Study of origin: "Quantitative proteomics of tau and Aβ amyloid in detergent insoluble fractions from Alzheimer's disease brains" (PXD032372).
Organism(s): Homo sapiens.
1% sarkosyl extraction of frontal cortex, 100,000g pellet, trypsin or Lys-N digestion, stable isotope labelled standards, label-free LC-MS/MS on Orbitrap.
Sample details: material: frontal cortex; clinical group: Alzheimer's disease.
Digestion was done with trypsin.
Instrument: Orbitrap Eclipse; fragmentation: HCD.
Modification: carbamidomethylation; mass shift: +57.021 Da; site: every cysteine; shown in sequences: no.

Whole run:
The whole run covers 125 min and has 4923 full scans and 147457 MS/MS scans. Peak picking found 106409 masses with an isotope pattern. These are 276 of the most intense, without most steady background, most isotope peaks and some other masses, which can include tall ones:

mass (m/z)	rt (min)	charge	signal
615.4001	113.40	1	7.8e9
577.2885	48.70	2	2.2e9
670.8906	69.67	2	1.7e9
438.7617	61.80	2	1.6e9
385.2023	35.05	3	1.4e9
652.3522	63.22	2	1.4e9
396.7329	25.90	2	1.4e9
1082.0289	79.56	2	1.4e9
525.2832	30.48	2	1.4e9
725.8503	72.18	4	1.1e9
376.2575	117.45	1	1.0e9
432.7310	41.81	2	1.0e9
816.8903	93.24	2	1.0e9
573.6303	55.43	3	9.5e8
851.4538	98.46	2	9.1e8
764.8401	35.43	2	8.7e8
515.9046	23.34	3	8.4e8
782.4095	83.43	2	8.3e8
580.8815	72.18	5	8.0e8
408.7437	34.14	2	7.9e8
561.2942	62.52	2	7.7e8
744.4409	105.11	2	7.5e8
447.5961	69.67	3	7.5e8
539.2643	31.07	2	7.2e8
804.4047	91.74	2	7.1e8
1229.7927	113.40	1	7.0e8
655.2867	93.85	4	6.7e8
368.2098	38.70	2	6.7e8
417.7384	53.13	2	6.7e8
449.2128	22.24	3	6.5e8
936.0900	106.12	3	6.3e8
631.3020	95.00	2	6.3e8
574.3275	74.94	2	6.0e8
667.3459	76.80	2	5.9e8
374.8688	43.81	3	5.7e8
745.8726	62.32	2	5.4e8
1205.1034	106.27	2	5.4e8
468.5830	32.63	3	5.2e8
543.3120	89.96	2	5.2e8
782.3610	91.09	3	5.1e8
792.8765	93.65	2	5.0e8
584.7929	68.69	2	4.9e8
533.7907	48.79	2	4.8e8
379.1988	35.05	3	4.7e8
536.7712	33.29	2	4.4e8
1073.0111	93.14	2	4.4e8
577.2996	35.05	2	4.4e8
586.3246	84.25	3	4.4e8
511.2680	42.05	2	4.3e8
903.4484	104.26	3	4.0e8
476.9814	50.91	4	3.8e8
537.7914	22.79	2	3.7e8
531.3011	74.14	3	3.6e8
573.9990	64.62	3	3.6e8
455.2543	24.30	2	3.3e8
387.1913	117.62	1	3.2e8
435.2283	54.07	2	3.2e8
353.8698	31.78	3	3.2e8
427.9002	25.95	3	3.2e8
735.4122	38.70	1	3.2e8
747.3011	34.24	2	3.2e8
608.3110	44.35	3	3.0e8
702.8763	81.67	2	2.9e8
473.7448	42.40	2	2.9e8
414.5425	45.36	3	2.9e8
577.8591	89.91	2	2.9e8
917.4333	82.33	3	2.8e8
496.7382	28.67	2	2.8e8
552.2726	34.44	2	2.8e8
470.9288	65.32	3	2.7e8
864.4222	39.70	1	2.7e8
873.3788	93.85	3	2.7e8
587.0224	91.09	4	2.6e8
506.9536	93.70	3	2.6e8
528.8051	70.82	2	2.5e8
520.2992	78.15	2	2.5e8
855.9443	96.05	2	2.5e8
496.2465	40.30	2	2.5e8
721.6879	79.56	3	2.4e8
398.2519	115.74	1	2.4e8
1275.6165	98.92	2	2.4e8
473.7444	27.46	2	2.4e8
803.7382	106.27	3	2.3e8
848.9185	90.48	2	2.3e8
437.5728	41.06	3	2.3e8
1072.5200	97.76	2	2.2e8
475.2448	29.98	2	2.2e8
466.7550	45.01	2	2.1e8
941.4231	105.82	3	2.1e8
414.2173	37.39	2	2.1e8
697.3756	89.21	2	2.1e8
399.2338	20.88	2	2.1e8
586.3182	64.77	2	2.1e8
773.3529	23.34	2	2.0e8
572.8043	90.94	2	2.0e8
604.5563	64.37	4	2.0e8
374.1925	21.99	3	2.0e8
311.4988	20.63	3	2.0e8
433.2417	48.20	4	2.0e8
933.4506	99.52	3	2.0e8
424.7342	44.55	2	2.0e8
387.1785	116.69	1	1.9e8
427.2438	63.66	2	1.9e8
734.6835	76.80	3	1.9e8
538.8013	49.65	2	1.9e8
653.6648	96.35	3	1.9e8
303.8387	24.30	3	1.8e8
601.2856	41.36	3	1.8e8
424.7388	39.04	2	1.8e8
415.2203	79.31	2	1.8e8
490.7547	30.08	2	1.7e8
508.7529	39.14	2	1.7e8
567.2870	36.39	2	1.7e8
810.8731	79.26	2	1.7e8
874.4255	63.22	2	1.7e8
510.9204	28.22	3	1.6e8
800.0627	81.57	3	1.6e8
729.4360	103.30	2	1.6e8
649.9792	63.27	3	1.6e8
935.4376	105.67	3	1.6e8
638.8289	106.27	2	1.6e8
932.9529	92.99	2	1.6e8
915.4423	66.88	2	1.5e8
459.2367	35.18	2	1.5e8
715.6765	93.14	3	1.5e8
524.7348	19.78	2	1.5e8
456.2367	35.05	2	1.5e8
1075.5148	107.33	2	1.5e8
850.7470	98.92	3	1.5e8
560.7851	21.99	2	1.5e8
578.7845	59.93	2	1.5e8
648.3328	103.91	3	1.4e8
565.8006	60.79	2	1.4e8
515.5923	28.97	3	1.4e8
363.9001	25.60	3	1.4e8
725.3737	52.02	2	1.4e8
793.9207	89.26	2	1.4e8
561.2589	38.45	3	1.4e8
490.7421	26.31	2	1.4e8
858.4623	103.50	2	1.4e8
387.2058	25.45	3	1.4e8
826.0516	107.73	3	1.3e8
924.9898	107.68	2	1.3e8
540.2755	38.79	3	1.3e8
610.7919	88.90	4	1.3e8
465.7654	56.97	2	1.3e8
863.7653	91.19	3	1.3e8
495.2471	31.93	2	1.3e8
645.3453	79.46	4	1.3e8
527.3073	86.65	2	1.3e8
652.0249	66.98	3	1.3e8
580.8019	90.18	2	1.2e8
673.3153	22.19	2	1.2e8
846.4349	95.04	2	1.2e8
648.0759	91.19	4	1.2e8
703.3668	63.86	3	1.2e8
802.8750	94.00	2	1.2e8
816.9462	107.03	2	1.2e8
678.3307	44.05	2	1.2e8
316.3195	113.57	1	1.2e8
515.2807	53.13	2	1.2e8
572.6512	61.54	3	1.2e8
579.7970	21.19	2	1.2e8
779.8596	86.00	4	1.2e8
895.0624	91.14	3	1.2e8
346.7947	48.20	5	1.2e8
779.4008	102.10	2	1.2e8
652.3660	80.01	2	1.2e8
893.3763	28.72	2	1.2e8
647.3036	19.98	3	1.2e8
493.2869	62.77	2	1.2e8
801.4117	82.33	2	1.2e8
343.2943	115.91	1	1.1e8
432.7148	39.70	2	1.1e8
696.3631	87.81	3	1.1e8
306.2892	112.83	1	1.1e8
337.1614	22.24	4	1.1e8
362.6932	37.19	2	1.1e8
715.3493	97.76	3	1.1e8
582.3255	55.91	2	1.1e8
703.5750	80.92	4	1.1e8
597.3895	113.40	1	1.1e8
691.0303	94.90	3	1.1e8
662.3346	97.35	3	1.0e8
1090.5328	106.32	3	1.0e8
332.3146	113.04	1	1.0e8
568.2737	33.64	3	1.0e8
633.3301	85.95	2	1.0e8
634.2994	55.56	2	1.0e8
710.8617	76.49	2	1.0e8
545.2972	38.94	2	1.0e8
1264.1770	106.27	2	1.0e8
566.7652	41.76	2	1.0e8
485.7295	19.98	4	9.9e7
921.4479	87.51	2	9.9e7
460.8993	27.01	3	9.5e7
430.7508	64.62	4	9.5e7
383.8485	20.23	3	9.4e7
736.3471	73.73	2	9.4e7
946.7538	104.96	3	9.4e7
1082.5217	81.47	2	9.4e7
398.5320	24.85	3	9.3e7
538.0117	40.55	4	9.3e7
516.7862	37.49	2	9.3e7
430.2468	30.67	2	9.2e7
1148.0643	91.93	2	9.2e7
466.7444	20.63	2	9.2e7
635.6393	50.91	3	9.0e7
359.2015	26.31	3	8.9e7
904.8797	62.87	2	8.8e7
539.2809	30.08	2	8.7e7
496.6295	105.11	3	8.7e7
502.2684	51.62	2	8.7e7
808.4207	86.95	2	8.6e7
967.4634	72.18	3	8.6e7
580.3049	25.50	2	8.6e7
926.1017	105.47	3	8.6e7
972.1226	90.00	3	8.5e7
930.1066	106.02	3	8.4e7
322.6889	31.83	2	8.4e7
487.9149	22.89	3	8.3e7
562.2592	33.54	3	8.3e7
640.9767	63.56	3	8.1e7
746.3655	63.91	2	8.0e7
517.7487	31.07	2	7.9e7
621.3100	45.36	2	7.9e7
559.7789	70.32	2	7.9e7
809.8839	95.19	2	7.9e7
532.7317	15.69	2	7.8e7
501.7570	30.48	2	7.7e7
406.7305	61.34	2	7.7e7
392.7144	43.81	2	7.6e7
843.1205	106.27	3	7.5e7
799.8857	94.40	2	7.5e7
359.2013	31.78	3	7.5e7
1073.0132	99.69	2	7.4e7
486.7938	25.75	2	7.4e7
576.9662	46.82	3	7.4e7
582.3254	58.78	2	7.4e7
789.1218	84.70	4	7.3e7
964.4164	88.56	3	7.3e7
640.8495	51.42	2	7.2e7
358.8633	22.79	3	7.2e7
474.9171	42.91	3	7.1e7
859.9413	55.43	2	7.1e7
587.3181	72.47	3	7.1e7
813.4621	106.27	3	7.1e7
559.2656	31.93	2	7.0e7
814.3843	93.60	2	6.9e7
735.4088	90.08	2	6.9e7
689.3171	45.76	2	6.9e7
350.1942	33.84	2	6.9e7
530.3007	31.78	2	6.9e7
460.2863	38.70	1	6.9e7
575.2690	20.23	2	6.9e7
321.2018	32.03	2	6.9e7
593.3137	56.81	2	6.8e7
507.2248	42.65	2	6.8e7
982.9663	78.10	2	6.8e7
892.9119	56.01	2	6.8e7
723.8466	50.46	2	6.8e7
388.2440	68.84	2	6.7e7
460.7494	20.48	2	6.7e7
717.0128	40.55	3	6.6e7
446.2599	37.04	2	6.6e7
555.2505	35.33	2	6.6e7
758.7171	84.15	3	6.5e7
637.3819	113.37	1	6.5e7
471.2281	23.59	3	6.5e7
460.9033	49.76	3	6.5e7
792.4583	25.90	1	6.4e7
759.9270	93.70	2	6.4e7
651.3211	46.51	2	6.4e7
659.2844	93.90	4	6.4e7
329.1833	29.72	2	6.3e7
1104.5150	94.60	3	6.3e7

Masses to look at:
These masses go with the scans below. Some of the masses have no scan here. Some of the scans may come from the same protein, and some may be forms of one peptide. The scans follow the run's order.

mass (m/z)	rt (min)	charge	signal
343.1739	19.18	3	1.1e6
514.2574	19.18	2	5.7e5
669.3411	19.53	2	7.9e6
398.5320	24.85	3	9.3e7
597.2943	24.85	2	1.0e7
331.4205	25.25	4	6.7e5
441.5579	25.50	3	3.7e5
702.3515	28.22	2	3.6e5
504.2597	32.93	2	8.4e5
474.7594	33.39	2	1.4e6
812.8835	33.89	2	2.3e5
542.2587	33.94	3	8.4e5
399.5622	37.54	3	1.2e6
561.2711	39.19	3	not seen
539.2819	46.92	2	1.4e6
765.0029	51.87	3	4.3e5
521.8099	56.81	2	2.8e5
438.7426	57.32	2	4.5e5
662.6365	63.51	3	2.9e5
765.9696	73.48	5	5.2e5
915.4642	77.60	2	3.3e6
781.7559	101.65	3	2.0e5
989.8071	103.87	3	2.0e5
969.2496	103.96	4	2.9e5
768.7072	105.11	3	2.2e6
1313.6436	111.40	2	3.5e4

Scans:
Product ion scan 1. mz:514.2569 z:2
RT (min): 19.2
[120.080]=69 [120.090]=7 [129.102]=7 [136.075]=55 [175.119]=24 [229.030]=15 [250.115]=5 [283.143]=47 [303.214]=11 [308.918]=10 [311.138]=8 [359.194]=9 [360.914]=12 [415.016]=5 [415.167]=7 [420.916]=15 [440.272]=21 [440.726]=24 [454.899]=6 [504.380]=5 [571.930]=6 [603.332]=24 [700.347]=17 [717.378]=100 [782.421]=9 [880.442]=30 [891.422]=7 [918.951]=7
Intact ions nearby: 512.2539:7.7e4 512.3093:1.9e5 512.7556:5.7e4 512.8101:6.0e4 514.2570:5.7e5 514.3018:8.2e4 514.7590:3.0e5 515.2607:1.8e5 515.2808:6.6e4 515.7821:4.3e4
Ranked matches:
#1 FYNYHKR [99%]
Protein: CB1 cannabinoid receptor-interacting protein 1 (CNRIP1, Q96F85)
Labelled peaks:
y1 175.12
y2 303.21
y3 440.27
y4 603.33
y5 717.38
y5++ 359.19
y6 880.44
y6++ 440.73
b2 311.14
y5-NH3 700.35
a2 283.14
immonium F 120.08
immonium Y 136.08

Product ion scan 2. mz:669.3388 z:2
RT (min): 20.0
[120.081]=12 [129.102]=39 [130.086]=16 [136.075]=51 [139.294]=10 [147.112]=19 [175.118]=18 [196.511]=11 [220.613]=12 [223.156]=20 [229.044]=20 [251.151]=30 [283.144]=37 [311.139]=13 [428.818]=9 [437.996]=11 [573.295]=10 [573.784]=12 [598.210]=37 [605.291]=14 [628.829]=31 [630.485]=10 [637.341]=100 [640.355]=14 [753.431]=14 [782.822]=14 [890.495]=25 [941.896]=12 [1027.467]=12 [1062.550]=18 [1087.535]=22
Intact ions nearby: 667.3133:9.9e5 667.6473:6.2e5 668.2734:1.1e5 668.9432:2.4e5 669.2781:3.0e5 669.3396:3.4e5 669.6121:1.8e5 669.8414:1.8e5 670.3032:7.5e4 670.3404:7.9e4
Ranked matches:
#1 KM[Oxidation]GDHLTNLHR [99%]
Protein: Ferritin light chain (FTL, P02792)
Labelled peaks:
y1 175.12
y5 640.36
y6 753.43
y7 890.50
y9 1062.55
y10++ 605.29
y10-CH4SO++ 573.30
p-CH4SO++ 637.34

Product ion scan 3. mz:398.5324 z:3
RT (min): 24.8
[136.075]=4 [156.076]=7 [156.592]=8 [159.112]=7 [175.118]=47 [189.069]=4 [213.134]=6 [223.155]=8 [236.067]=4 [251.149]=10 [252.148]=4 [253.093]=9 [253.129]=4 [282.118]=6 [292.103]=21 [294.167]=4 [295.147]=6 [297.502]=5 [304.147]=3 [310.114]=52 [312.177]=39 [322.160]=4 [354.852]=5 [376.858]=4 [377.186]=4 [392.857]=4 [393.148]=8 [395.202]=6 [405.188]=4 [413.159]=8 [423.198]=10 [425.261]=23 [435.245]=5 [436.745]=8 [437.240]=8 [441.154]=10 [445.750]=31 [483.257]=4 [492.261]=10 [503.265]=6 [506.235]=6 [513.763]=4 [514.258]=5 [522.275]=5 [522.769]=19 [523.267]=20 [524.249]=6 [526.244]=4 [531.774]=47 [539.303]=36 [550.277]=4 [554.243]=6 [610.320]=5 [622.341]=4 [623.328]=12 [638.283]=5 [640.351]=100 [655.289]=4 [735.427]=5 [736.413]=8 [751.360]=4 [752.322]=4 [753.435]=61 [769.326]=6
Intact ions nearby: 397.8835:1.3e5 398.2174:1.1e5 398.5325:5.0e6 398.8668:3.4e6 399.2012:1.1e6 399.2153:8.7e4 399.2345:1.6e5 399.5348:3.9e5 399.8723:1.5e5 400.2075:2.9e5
Relative to scan 2, this peptide measures about 144.09 Da lighter. Recurring here: scan 2's y1, y5 and y6.
Ranked matches:
#1 MGDHLTNLHR [99%]
Protein: Ferritin light chain (FTL, P02792)
Labelled peaks:
y1 175.12
y2 312.18
y2++ 156.59
y3 425.26
y3++ 213.13
y4 539.30
y5 640.35
y6 753.44
y7++ 445.75
y7+++ 297.50
y8++ 503.27
y9++ 531.77
y9+++ 354.85
b2 189.07
b4 441.15
b5 554.24
b6 655.29
b7 769.33
y2-H2O 294.17
y2-NH3 295.15
y4-NH3 522.28
y5-H2O 622.34
y5-NH3 623.33
y6-H2O 735.43
y6-NH3 736.41
y7-H2O++ 436.75
y7-NH3++ 437.24
y9-H2O++ 522.77
a4 413.16
a5 526.24
p-NH3+++ 392.86
internal HL-CO 223.16
internal HL 251.15
internal DH 253.09
internal GDH 310.11
internal GDHL 423.20
y9-H2O++ M+1 523.27

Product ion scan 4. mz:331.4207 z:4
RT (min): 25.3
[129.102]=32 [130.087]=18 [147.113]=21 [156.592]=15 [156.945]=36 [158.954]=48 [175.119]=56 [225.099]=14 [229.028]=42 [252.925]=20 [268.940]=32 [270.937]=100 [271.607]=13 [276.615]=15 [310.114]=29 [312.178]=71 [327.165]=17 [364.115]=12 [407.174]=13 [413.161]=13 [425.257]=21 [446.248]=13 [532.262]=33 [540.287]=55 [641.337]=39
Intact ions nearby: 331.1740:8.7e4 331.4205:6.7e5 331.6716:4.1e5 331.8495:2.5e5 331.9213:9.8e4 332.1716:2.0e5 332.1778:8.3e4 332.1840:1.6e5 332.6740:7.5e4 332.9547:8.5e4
Against scan 3, the neutral mass is about 129.08 Da heavier. Recurring here: that scan's y1, y2, y2++ and y3.
Ranked matches:
#1 KMGDHLTN[Deamidated]LHR [99%]
Protein: Ferritin light chain (FTL, P02792)
Labelled peaks:
y1 175.12
y2 312.18
y2++ 156.59
y3 425.26
y4 540.29
y5 641.34
y7++ 446.25
y9++ 532.26
b5-NH3++ 276.62
p-NH3++++ 327.17
internal GDH 310.11

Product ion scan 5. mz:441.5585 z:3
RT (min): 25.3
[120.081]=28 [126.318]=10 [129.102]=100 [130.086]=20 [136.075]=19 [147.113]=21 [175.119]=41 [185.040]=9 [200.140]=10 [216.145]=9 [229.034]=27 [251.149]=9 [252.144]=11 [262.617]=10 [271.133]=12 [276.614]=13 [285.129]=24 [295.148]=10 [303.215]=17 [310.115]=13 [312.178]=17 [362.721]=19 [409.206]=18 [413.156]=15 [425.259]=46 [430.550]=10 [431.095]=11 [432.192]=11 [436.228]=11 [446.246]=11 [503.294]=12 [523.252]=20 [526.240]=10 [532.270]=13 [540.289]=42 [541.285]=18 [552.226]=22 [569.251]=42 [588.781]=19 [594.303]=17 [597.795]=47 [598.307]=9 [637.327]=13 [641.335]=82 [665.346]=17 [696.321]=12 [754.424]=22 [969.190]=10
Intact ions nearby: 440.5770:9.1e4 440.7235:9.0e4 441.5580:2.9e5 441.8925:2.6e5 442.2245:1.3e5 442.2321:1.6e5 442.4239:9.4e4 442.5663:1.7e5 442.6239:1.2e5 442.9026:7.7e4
Same neutral mass as scan 4, at another charge and at about the same time. The peaks in common include scan 4's y1, y2, y3, y4, y5, y7++ and y9++.
Ranked matches:
#1 KMGDHLTN[Deamidated]LHR [99%]
Protein: Ferritin light chain (FTL, P02792)
Labelled peaks:
y1 175.12
y2 312.18
y3 425.26
y4 540.29
y5 641.34
y6 754.42
y7++ 446.25
y9++ 532.27
y10++ 597.80
b4 432.19
b5 569.25
b5++ 285.13
y2-NH3 295.15
y10-H2O++ 588.78
b5-NH3 552.23
b5-NH3++ 276.61
internal HL 251.15
internal GDH 310.12

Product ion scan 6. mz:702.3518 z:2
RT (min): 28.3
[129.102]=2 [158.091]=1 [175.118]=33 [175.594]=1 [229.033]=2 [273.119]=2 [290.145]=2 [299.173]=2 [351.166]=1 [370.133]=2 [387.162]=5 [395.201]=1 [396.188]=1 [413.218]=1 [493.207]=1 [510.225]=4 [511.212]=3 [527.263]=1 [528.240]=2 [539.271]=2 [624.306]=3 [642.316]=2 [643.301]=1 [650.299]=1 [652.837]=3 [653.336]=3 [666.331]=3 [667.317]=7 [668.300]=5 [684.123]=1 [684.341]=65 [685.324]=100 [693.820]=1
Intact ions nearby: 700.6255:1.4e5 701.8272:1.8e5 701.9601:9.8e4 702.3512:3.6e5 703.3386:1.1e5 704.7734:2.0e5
Ranked matches: not identified

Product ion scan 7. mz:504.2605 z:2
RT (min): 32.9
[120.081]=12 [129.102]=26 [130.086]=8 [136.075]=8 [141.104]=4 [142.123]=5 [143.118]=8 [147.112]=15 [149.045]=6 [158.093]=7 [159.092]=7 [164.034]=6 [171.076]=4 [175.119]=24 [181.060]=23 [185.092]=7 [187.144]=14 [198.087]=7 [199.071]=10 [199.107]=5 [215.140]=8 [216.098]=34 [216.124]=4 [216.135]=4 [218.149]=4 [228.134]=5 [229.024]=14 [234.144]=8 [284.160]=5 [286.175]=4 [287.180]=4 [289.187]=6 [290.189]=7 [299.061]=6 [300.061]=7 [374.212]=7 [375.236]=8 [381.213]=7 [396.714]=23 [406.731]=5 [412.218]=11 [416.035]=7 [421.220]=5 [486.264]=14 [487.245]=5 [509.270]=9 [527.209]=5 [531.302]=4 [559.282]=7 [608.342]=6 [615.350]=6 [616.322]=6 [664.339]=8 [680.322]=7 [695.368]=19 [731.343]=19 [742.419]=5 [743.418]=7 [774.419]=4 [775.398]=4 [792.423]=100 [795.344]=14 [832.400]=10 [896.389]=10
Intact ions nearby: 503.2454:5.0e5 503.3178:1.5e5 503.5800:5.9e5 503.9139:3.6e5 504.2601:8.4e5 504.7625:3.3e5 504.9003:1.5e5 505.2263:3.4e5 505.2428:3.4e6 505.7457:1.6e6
Ranked matches:
#1 SQPSVQFSK [99%]
Protein: Protein FAM171B (FAM171B, Q6P995)
Labelled peaks:
y1 147.11
y2 234.14
y3 381.21
y4 509.27
y5 608.34
y6 695.37
y7 792.42
y7++ 396.71
b2 216.10
y1-H2O 129.10
y1-NH3 130.09
y2-H2O 216.14
y7-H2O 774.42
y7-NH3 775.40
b2-H2O 198.09
b2-NH3 199.07
internal PS 185.09
internal VQ 228.13
internal PSV 284.16
internal QPSV 412.22
internal PSVQF 559.28
immonium F 120.08
Likely interfering peptide: LTDCVVM[Oxidation]R (2+, m/z 505.24): y1 175.12, b2 215.14, y3 421.22, y5 680.32, y6 795.34, y7 896.39

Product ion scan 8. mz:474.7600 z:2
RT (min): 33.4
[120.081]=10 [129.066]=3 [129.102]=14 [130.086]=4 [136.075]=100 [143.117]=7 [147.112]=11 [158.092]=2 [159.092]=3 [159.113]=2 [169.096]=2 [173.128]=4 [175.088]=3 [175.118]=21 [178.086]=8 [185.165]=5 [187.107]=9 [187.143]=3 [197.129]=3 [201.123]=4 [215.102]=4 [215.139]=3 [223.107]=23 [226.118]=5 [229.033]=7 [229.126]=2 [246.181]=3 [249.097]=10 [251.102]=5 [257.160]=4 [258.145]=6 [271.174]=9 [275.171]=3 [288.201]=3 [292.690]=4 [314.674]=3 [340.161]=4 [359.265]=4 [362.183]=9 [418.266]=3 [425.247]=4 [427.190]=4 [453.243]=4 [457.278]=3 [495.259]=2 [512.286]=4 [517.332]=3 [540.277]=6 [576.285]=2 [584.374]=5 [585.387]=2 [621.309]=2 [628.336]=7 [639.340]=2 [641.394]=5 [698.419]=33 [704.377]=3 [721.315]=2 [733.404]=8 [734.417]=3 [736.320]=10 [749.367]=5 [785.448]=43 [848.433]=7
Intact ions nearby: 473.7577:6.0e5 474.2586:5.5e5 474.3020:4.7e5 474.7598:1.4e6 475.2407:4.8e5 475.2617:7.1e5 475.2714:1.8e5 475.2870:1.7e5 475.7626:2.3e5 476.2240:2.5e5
Ranked matches:
#1 YSGGPQIVK [99%]
Protein: Serine/threonine-protein phosphatase 2A 56 kDa regulatory subunit delta isoform (PPP2R5D, Q14738)
Labelled peaks:
y1 147.11
y2 246.18
y3 359.27
y5 584.37
y5++ 292.69
y6 641.39
y7 698.42
y8 785.45
b2 251.10
y1-H2O 129.10
y1-NH3 130.09
a2 223.11
internal PQ 226.12
internal GGPQ 340.16
immonium Y 136.08

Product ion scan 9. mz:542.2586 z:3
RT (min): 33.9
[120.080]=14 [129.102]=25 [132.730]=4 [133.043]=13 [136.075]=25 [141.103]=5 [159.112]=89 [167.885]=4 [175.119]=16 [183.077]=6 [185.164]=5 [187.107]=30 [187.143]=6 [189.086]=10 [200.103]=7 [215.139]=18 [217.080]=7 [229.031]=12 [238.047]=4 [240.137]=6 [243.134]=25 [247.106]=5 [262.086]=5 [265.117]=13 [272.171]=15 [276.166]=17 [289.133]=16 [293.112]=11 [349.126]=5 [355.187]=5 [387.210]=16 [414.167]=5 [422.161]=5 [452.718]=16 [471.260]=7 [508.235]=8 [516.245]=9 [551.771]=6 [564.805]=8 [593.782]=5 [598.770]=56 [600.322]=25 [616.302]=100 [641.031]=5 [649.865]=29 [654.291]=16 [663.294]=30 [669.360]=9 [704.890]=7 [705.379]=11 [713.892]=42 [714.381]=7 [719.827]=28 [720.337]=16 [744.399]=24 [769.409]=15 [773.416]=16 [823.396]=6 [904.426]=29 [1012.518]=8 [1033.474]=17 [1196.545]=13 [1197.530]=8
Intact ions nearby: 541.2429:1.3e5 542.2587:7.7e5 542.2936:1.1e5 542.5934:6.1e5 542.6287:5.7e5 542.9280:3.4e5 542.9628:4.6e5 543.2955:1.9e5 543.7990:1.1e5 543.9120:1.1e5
Ranked matches:
#1 SVIEYECKPNETR [99%]
Protein: CB1 cannabinoid receptor-interacting protein 1 (CNRIP1, Q96F85)
Labelled peaks:
y1 175.12
y2 276.17
y5 616.30
y6 744.40
y7 904.43
y7++ 452.72
y8 1033.47
y9 1196.55
y9++ 598.77
y10++ 663.29
y11++ 719.83
b2 187.11
y8-H2O++ 508.24
y10-H2O++ 654.29
a2 159.11
internal IE-CO 215.14
internal IE 243.13
internal EY-CO 265.12
internal CK 289.13
internal EY 293.11
immonium C(cam) 133.04
immonium Y 136.08

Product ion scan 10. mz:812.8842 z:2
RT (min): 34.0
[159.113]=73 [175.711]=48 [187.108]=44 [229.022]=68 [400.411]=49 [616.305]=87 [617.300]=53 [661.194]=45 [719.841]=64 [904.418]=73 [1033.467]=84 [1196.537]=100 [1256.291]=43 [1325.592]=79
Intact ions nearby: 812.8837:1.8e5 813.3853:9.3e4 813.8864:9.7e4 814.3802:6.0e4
The same neutral mass as scan 9, at another charge and at about the same time. Recurring here: that scan's b2, y5, y7, y8, y9 and y11++.
Ranked matches:
#1 SVIEYECKPNETR [99%]
Protein: CB1 cannabinoid receptor-interacting protein 1 (CNRIP1, Q96F85)
Labelled peaks:
y5 616.31
y7 904.42
y8 1033.47
y9 1196.54
y10 1325.59
y11++ 719.84
b2 187.11
a2 159.11

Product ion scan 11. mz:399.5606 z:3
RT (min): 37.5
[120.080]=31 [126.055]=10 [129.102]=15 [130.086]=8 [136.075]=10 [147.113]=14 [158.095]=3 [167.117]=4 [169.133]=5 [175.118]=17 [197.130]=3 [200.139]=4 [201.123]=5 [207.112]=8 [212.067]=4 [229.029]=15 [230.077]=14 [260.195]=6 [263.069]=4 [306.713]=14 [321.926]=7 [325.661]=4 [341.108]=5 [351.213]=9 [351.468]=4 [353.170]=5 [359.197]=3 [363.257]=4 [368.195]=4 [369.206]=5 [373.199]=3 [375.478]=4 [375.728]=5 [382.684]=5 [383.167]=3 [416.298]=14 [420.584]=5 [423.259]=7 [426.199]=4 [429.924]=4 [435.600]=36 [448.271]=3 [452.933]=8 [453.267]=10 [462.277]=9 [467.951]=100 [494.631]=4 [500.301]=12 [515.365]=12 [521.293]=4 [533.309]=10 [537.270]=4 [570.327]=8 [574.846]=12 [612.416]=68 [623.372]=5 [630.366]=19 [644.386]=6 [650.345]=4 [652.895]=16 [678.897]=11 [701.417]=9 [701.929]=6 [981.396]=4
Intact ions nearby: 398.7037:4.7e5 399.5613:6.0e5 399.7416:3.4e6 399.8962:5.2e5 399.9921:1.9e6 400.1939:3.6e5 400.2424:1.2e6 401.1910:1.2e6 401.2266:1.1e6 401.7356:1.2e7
Ranked matches:
#1 GGQDNIPVLKR [85%]
#2 other [15%]
Protein: Sodium/potassium-transporting ATPase subunit alpha-3 (ATP1A3, P13637)
Labelled peaks:
y1 175.12
y3 416.30
y4 515.37
y5 612.42
y5++ 306.71
y6++ 363.26
y10++ 570.33
y1-NH3 158.10
y3-NH3++ 200.14
y9-NH3++ 533.31
b4-NH3 341.11

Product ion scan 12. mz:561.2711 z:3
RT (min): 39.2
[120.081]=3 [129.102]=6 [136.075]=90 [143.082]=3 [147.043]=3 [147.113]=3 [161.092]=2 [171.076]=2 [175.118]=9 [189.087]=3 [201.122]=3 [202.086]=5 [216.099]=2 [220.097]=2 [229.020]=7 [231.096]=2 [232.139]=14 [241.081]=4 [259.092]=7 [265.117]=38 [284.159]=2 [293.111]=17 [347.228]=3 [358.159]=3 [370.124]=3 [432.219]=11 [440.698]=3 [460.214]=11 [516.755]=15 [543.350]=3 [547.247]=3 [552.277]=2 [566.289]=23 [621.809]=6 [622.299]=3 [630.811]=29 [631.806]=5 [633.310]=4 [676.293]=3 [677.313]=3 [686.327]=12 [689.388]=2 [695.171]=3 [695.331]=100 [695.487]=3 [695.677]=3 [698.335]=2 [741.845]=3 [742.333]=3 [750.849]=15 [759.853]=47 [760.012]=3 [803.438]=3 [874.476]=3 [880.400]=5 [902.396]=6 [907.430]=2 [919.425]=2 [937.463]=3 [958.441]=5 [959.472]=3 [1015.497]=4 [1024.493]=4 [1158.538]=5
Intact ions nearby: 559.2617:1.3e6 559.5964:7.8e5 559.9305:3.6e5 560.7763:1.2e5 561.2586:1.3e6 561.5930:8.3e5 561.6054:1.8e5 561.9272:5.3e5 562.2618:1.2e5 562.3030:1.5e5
Ranked matches:
#1 STVEDFEANTSPTKR [90%]
Protein: Protein FAM171B (FAM171B, Q6P995)
Labelled peaks:
y1 175.12
y6 689.39
y7 803.44
y8 874.48
y11++ 633.31
b2 189.09
b2-H2O 171.08
a2 161.09
immonium F 120.08
Likely interfering peptide: YEEEVLSREDAEGR (3+, m/z 561.26): y2 232.14, b2 293.11, y4 432.22, y5 547.25, y6 676.29, y8 919.43

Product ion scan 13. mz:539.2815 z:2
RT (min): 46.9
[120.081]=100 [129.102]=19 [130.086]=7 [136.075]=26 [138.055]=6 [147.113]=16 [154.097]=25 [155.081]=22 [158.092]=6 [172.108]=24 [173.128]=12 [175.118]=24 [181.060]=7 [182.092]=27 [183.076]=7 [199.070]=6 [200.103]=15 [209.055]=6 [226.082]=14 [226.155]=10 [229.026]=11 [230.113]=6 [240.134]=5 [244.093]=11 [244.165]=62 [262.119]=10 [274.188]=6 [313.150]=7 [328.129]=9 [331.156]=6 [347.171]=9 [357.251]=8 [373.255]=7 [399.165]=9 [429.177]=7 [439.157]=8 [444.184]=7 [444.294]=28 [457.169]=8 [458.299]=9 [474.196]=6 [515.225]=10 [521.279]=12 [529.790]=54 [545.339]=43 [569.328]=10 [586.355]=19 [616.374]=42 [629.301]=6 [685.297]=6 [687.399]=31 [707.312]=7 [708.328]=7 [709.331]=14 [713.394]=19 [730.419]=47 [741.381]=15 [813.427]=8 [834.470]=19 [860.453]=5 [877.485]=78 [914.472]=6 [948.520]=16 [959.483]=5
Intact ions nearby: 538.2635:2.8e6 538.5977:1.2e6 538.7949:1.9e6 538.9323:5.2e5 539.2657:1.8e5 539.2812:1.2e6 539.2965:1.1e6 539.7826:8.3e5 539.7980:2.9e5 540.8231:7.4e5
Ranked matches:
#1 ENFTQTLPK [99%]
Protein: Protein FAM171B (FAM171B, Q6P995)
Labelled peaks:
y1 147.11
y2 244.17
y3 357.25
y4 458.30
y5 586.36
y6 687.40
y7 834.47
y8 948.52
b2 244.09
y1-H2O 129.10
y1-NH3 130.09
y2-H2O 226.16
y5-NH3 569.33
b2-H2O 226.08
b4-H2O 474.20
immonium F 120.08
Likely interfering peptide: QAFNATAVVR (2+, m/z 538.80): y1 175.12, b2 200.10, y2 274.19, b3 347.17, y3 373.26, y4 444.29, y5 545.34, y6 616.37, y7 730.42, y8 877.49

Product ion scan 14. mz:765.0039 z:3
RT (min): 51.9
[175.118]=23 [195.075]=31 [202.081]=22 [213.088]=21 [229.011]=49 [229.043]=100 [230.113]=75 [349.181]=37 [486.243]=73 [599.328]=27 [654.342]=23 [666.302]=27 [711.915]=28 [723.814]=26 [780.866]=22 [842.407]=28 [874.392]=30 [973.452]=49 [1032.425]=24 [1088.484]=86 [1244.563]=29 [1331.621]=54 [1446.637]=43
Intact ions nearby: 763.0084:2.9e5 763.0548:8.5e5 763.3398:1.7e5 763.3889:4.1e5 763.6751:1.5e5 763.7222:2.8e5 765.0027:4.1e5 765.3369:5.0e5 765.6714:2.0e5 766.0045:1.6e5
Ranked matches:
#1 TQSNDTSLDSGVDMNELHSSR [99%]
Protein: Protein FAM171B (FAM171B, Q6P995)
Labelled peaks:
y1 175.12
y3 349.18
y4 486.24
y5 599.33
y7 842.41
y8 973.45
y9 1088.48
y11 1244.56
y12 1331.62
y12++ 666.30
y13 1446.64
y13++ 723.81
y16++ 874.39
b2 230.11
b2-NH3 213.09
b10-NH3 1032.43
internal SN 202.08

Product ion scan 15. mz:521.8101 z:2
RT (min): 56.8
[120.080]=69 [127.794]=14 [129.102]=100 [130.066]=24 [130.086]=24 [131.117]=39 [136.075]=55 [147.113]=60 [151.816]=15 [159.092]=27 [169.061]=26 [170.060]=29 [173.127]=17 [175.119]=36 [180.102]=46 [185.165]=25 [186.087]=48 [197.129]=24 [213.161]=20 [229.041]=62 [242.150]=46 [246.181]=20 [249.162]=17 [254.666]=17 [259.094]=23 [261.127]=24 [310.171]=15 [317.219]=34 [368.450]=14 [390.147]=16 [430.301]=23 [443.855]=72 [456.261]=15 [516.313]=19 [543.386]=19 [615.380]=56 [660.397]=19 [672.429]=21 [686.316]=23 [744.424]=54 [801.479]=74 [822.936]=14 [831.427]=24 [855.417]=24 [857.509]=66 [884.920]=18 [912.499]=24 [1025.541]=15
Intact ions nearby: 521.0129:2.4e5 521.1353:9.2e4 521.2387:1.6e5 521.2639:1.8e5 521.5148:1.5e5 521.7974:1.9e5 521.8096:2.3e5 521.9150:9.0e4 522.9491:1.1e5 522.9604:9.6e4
Ranked matches:
#1 LQEELIAVK [99%]
Protein: Ecotropic viral integration site 5 protein homolog (EVI5, O60447)
Labelled peaks:
y1 147.11
y2 246.18
y3 317.22
y4 430.30
y5 543.39
y6 672.43
y7 801.48
b2 242.15
y1-H2O 129.10
y1-NH3 130.09
y8-NH3 912.50
y8-H2O++ 456.26

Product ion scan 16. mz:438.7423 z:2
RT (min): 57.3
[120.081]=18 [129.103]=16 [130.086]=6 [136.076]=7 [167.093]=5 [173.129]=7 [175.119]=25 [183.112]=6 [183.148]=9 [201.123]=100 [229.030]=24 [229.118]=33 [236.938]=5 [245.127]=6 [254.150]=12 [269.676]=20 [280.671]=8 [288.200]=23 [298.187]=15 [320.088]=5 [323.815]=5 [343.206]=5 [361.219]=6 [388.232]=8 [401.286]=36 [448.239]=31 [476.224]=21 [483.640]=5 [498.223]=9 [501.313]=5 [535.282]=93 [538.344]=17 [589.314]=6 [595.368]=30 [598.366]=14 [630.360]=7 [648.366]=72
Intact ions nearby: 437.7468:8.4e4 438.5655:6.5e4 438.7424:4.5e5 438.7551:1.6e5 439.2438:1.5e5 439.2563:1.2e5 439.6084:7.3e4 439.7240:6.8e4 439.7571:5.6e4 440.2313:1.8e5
Ranked matches:
#1 DLLSSVSR [60%]
#2 other [40%]
Protein: Annexin A7 (ANXA7, P20073), if the peptide is right
Labelled peaks:
y1 175.12
y3 361.22
y5 535.28
y6 648.37
b2 229.12
y2-NH3 245.13
y3-H2O 343.21
y6-H2O 630.36
a2 201.12

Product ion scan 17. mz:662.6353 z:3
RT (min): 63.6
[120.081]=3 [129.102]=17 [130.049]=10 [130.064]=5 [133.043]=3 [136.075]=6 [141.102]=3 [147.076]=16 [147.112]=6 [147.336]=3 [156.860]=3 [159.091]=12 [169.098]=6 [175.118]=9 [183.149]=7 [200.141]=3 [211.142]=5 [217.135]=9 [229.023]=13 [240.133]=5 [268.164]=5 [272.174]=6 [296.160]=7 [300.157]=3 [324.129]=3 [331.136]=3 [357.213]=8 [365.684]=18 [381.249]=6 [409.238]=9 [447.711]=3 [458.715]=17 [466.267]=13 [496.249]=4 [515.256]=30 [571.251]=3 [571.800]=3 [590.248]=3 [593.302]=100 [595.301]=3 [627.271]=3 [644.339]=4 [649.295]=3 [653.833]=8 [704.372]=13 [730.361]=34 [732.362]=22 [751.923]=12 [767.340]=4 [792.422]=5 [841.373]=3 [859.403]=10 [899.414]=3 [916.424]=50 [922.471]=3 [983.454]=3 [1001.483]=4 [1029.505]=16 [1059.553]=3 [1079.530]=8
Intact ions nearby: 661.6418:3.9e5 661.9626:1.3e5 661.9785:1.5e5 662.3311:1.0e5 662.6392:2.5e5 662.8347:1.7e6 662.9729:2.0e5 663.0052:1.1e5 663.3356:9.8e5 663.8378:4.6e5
Ranked matches: no peptide assigned

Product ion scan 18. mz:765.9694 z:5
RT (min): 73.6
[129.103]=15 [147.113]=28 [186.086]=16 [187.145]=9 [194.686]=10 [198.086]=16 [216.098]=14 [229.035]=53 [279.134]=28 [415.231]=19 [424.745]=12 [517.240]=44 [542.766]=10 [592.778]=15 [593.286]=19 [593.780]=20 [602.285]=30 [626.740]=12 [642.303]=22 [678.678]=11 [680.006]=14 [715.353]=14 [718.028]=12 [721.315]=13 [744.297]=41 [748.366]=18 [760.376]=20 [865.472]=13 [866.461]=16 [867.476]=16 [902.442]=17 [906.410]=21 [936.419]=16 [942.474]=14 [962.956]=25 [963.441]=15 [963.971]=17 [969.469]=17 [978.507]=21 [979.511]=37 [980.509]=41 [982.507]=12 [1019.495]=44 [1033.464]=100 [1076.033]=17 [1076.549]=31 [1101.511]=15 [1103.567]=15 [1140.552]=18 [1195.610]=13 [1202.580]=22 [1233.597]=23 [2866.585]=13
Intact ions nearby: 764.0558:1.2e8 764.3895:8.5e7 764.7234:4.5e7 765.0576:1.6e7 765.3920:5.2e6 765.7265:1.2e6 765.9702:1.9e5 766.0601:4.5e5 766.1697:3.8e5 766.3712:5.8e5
Ranked matches:
#1 MPIHSHAQPPDAREEDIILEGQQSLPSQASDWSR [90%]
Protein: Protein FAM171B (FAM171B, Q6P995)
Labelled peaks:
y6 721.32
y8 936.42
y9 1033.46
y9++ 517.24
y11 1233.60
b8 902.44
b16++ 906.41
b17++ 962.96
b17+++ 642.30
b18++ 1019.50
b18+++ 680.01
b19++ 1076.03
b20++ 1140.55
y17-H2O++ 942.47

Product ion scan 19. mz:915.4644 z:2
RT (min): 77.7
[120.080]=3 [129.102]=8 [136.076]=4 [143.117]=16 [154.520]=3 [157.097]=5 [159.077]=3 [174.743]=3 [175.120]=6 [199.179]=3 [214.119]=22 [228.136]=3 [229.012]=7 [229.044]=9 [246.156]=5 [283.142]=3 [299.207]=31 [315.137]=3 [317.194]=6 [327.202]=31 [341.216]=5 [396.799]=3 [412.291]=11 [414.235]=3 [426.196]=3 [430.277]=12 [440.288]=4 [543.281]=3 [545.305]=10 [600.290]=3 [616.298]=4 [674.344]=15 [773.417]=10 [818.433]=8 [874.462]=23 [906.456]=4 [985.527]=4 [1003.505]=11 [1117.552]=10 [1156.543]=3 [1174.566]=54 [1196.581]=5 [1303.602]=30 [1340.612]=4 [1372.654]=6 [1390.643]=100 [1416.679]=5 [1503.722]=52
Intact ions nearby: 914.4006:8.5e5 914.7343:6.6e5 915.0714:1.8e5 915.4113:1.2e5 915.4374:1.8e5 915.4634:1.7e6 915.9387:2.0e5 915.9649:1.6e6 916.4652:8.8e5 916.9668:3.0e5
Ranked matches:
#1 GVGIISEGNETVEDIAAR [99%]
Protein: Sodium/potassium-transporting ATPase subunit alpha-3 (ATP1A3, P13637) (or a close relative)
Labelled peaks:
y1 175.12
y2 246.16
y3 317.19
y4 430.28
y5 545.31
y6 674.34
y7 773.42
y8 874.46
y9 1003.51
y10 1117.55
y11 1174.57
y12 1303.60
y13 1390.64
y14 1503.72
b2 157.10
b3 214.12
b4 327.20
b5 440.29
y11-H2O 1156.54
y13-H2O 1372.65
a2 129.10
a4 299.21
a5 412.29
p-H2O++ 906.46

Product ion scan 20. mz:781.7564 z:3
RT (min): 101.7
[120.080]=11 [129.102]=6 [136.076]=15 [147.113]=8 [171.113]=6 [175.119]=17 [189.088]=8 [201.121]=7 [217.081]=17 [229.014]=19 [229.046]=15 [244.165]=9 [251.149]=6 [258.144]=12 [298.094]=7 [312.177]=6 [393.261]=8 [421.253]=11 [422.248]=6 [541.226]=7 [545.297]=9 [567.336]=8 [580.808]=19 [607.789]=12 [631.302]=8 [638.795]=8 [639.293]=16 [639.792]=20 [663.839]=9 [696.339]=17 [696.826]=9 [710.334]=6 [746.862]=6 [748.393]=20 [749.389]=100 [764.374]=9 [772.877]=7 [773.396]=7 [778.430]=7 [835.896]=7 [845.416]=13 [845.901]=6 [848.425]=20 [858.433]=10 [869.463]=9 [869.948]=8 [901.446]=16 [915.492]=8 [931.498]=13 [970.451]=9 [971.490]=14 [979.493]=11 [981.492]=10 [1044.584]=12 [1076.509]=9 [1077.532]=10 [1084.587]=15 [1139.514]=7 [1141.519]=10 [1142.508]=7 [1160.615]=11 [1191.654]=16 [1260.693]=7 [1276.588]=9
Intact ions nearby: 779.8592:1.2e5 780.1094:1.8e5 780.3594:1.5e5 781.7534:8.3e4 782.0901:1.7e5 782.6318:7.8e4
Ranked matches:
#1 RQGLETYLQAVILENEELPK [90%]
Protein: Sorting nexin-24 (SNX24, Q9Y343)
Labelled peaks:
y1 147.11
y2 244.17
y9 1084.59
b7 848.43
b10 1160.62
b10++ 580.81
y1-H2O 129.10
immonium Y 136.08

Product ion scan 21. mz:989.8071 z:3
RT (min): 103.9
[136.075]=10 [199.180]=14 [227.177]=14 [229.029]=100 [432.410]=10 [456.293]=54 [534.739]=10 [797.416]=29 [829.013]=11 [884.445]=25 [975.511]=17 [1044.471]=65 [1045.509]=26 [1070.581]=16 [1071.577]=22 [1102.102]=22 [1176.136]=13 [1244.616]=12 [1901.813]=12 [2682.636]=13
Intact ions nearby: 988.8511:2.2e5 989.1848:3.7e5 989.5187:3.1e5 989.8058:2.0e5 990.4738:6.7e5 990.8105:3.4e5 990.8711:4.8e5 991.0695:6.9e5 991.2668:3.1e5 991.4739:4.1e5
Ranked matches:
#1 ILYLEDLDLSSSESGTTVCSPEDPALR [90%]
Protein: Protein FAM171B (FAM171B, Q6P995)
Labelled peaks:
y4 456.29
y7 797.42
y8 884.45
y9 1044.47
y11 1244.62
b2 227.18
b8 975.51
b9-H2O 1070.58
a2 199.18
immonium Y 136.08

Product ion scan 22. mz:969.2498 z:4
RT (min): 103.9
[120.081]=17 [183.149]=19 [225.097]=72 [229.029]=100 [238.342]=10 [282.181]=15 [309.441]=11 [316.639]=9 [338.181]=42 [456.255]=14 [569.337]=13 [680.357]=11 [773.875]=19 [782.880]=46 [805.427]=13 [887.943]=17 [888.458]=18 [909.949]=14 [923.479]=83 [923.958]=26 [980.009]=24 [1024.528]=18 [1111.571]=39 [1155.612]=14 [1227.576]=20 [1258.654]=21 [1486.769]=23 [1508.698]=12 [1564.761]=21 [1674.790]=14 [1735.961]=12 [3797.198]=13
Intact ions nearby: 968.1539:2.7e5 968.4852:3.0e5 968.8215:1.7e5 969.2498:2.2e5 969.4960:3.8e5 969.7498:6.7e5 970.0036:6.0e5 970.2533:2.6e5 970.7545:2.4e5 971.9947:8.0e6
Ranked matches:
#1 SHIPEQLMHIYSQPIAILQTSDLFSTPEQLHTAK [90%]
Protein: Protein FAM171B (FAM171B, Q6P995)
Labelled peaks:
y4 456.26
y5 569.34
y8 923.48
y9 1024.53
y10 1111.57
y11 1258.65
y13 1486.77
y21++ 1155.61
b2 225.10
b3 338.18
b7 805.43
b13 1564.76
b13++ 782.88
b15++ 887.94
b17++ 980.01
b13-H2O++ 773.88
internal PIA 282.18
immonium F 120.08

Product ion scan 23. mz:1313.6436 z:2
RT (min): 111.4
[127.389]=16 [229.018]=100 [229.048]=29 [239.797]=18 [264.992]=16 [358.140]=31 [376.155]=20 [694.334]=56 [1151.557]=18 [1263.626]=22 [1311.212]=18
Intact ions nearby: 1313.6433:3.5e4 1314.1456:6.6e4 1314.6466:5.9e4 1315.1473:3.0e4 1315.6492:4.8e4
Ranked matches:
#1 EVM[Oxidation]FLNELEEILDVIEPSEFSK [60%]
#2 other [40%]
Protein: Serine/threonine-protein phosphatase 2A 56 kDa regulatory subunit delta isoform (PPP2R5D, Q14738), if the peptide is right
Labelled peaks:
y6 694.33
y11 1263.63
b3 376.16
b3-H2O 358.14

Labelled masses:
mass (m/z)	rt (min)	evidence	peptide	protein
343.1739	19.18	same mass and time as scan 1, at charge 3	FYNYHKR	CNRIP1
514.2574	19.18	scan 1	FYNYHKR	CNRIP1
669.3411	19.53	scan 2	KM[Oxidation]GDHLTNLHR	FTL
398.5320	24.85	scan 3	MGDHLTNLHR	FTL
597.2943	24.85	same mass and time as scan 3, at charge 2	MGDHLTNLHR	FTL
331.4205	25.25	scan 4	KMGDHLTN[Deamidated]LHR	FTL
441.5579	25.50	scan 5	KMGDHLTN[Deamidated]LHR	FTL
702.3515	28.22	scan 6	not assigned	-
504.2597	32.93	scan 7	SQPSVQFSK	FAM171B
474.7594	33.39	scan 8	YSGGPQIVK	PPP2R5D
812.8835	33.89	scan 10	SVIEYECKPNETR	CNRIP1
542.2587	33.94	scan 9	SVIEYECKPNETR	CNRIP1
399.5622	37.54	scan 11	GGQDNIPVLKR	ATP1A3
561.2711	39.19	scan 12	STVEDFEANTSPTKR	FAM171B
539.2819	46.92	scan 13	ENFTQTLPK	FAM171B
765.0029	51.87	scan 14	TQSNDTSLDSGVDMNELHSSR	FAM171B
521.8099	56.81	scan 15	LQEELIAVK	EVI5
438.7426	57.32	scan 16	DLLSSVSR (uncertain)	ANXA7, if the peptide is right
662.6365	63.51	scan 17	not assigned	-
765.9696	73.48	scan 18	MPIHSHAQPPDAREEDIILEGQQSLPSQASDWSR	FAM171B
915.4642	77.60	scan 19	GVGIISEGNETVEDIAAR	ATP1A3 (or a close relative)
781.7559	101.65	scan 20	RQGLETYLQAVILENEELPK	SNX24
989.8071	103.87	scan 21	ILYLEDLDLSSSESGTTVCSPEDPALR	FAM171B
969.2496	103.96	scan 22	SHIPEQLMHIYSQPIAILQTSDLFSTPEQLHTAK	FAM171B
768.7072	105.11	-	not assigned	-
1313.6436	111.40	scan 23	EVM[Oxidation]FLNELEEILDVIEPSEFSK (uncertain)	PPP2R5D, if the peptide is right

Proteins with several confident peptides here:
- Scans 1, 9 and 10: 2 peptides of CB1 cannabinoid receptor-interacting protein 1 (CNRIP1, Q96F85). These scans cover residues 125-131 and 141-153 of its 164 residues.
- Scans 2, 3, 4 and 5: 2 peptides of Ferritin light chain (FTL, P02792). These scans cover residues 144-154 of its 175 residues.
- Scans 7, 12, 13, 14, 18, 21 and 22: 7 peptides of Protein FAM171B (FAM171B, Q6P995). These scans cover residues 192-200, 525-558, 580-622, 698-718, 735-761 and 784-798 of its 826 residues.
- Scans 11 and 19: 2 peptides of Sodium/potassium-transporting ATPase subunit alpha-3 (ATP1A3, P13637). These scans cover residues 425-435 and 620-637 of its 1013 residues. 1 of the peptides could also come from a close relative.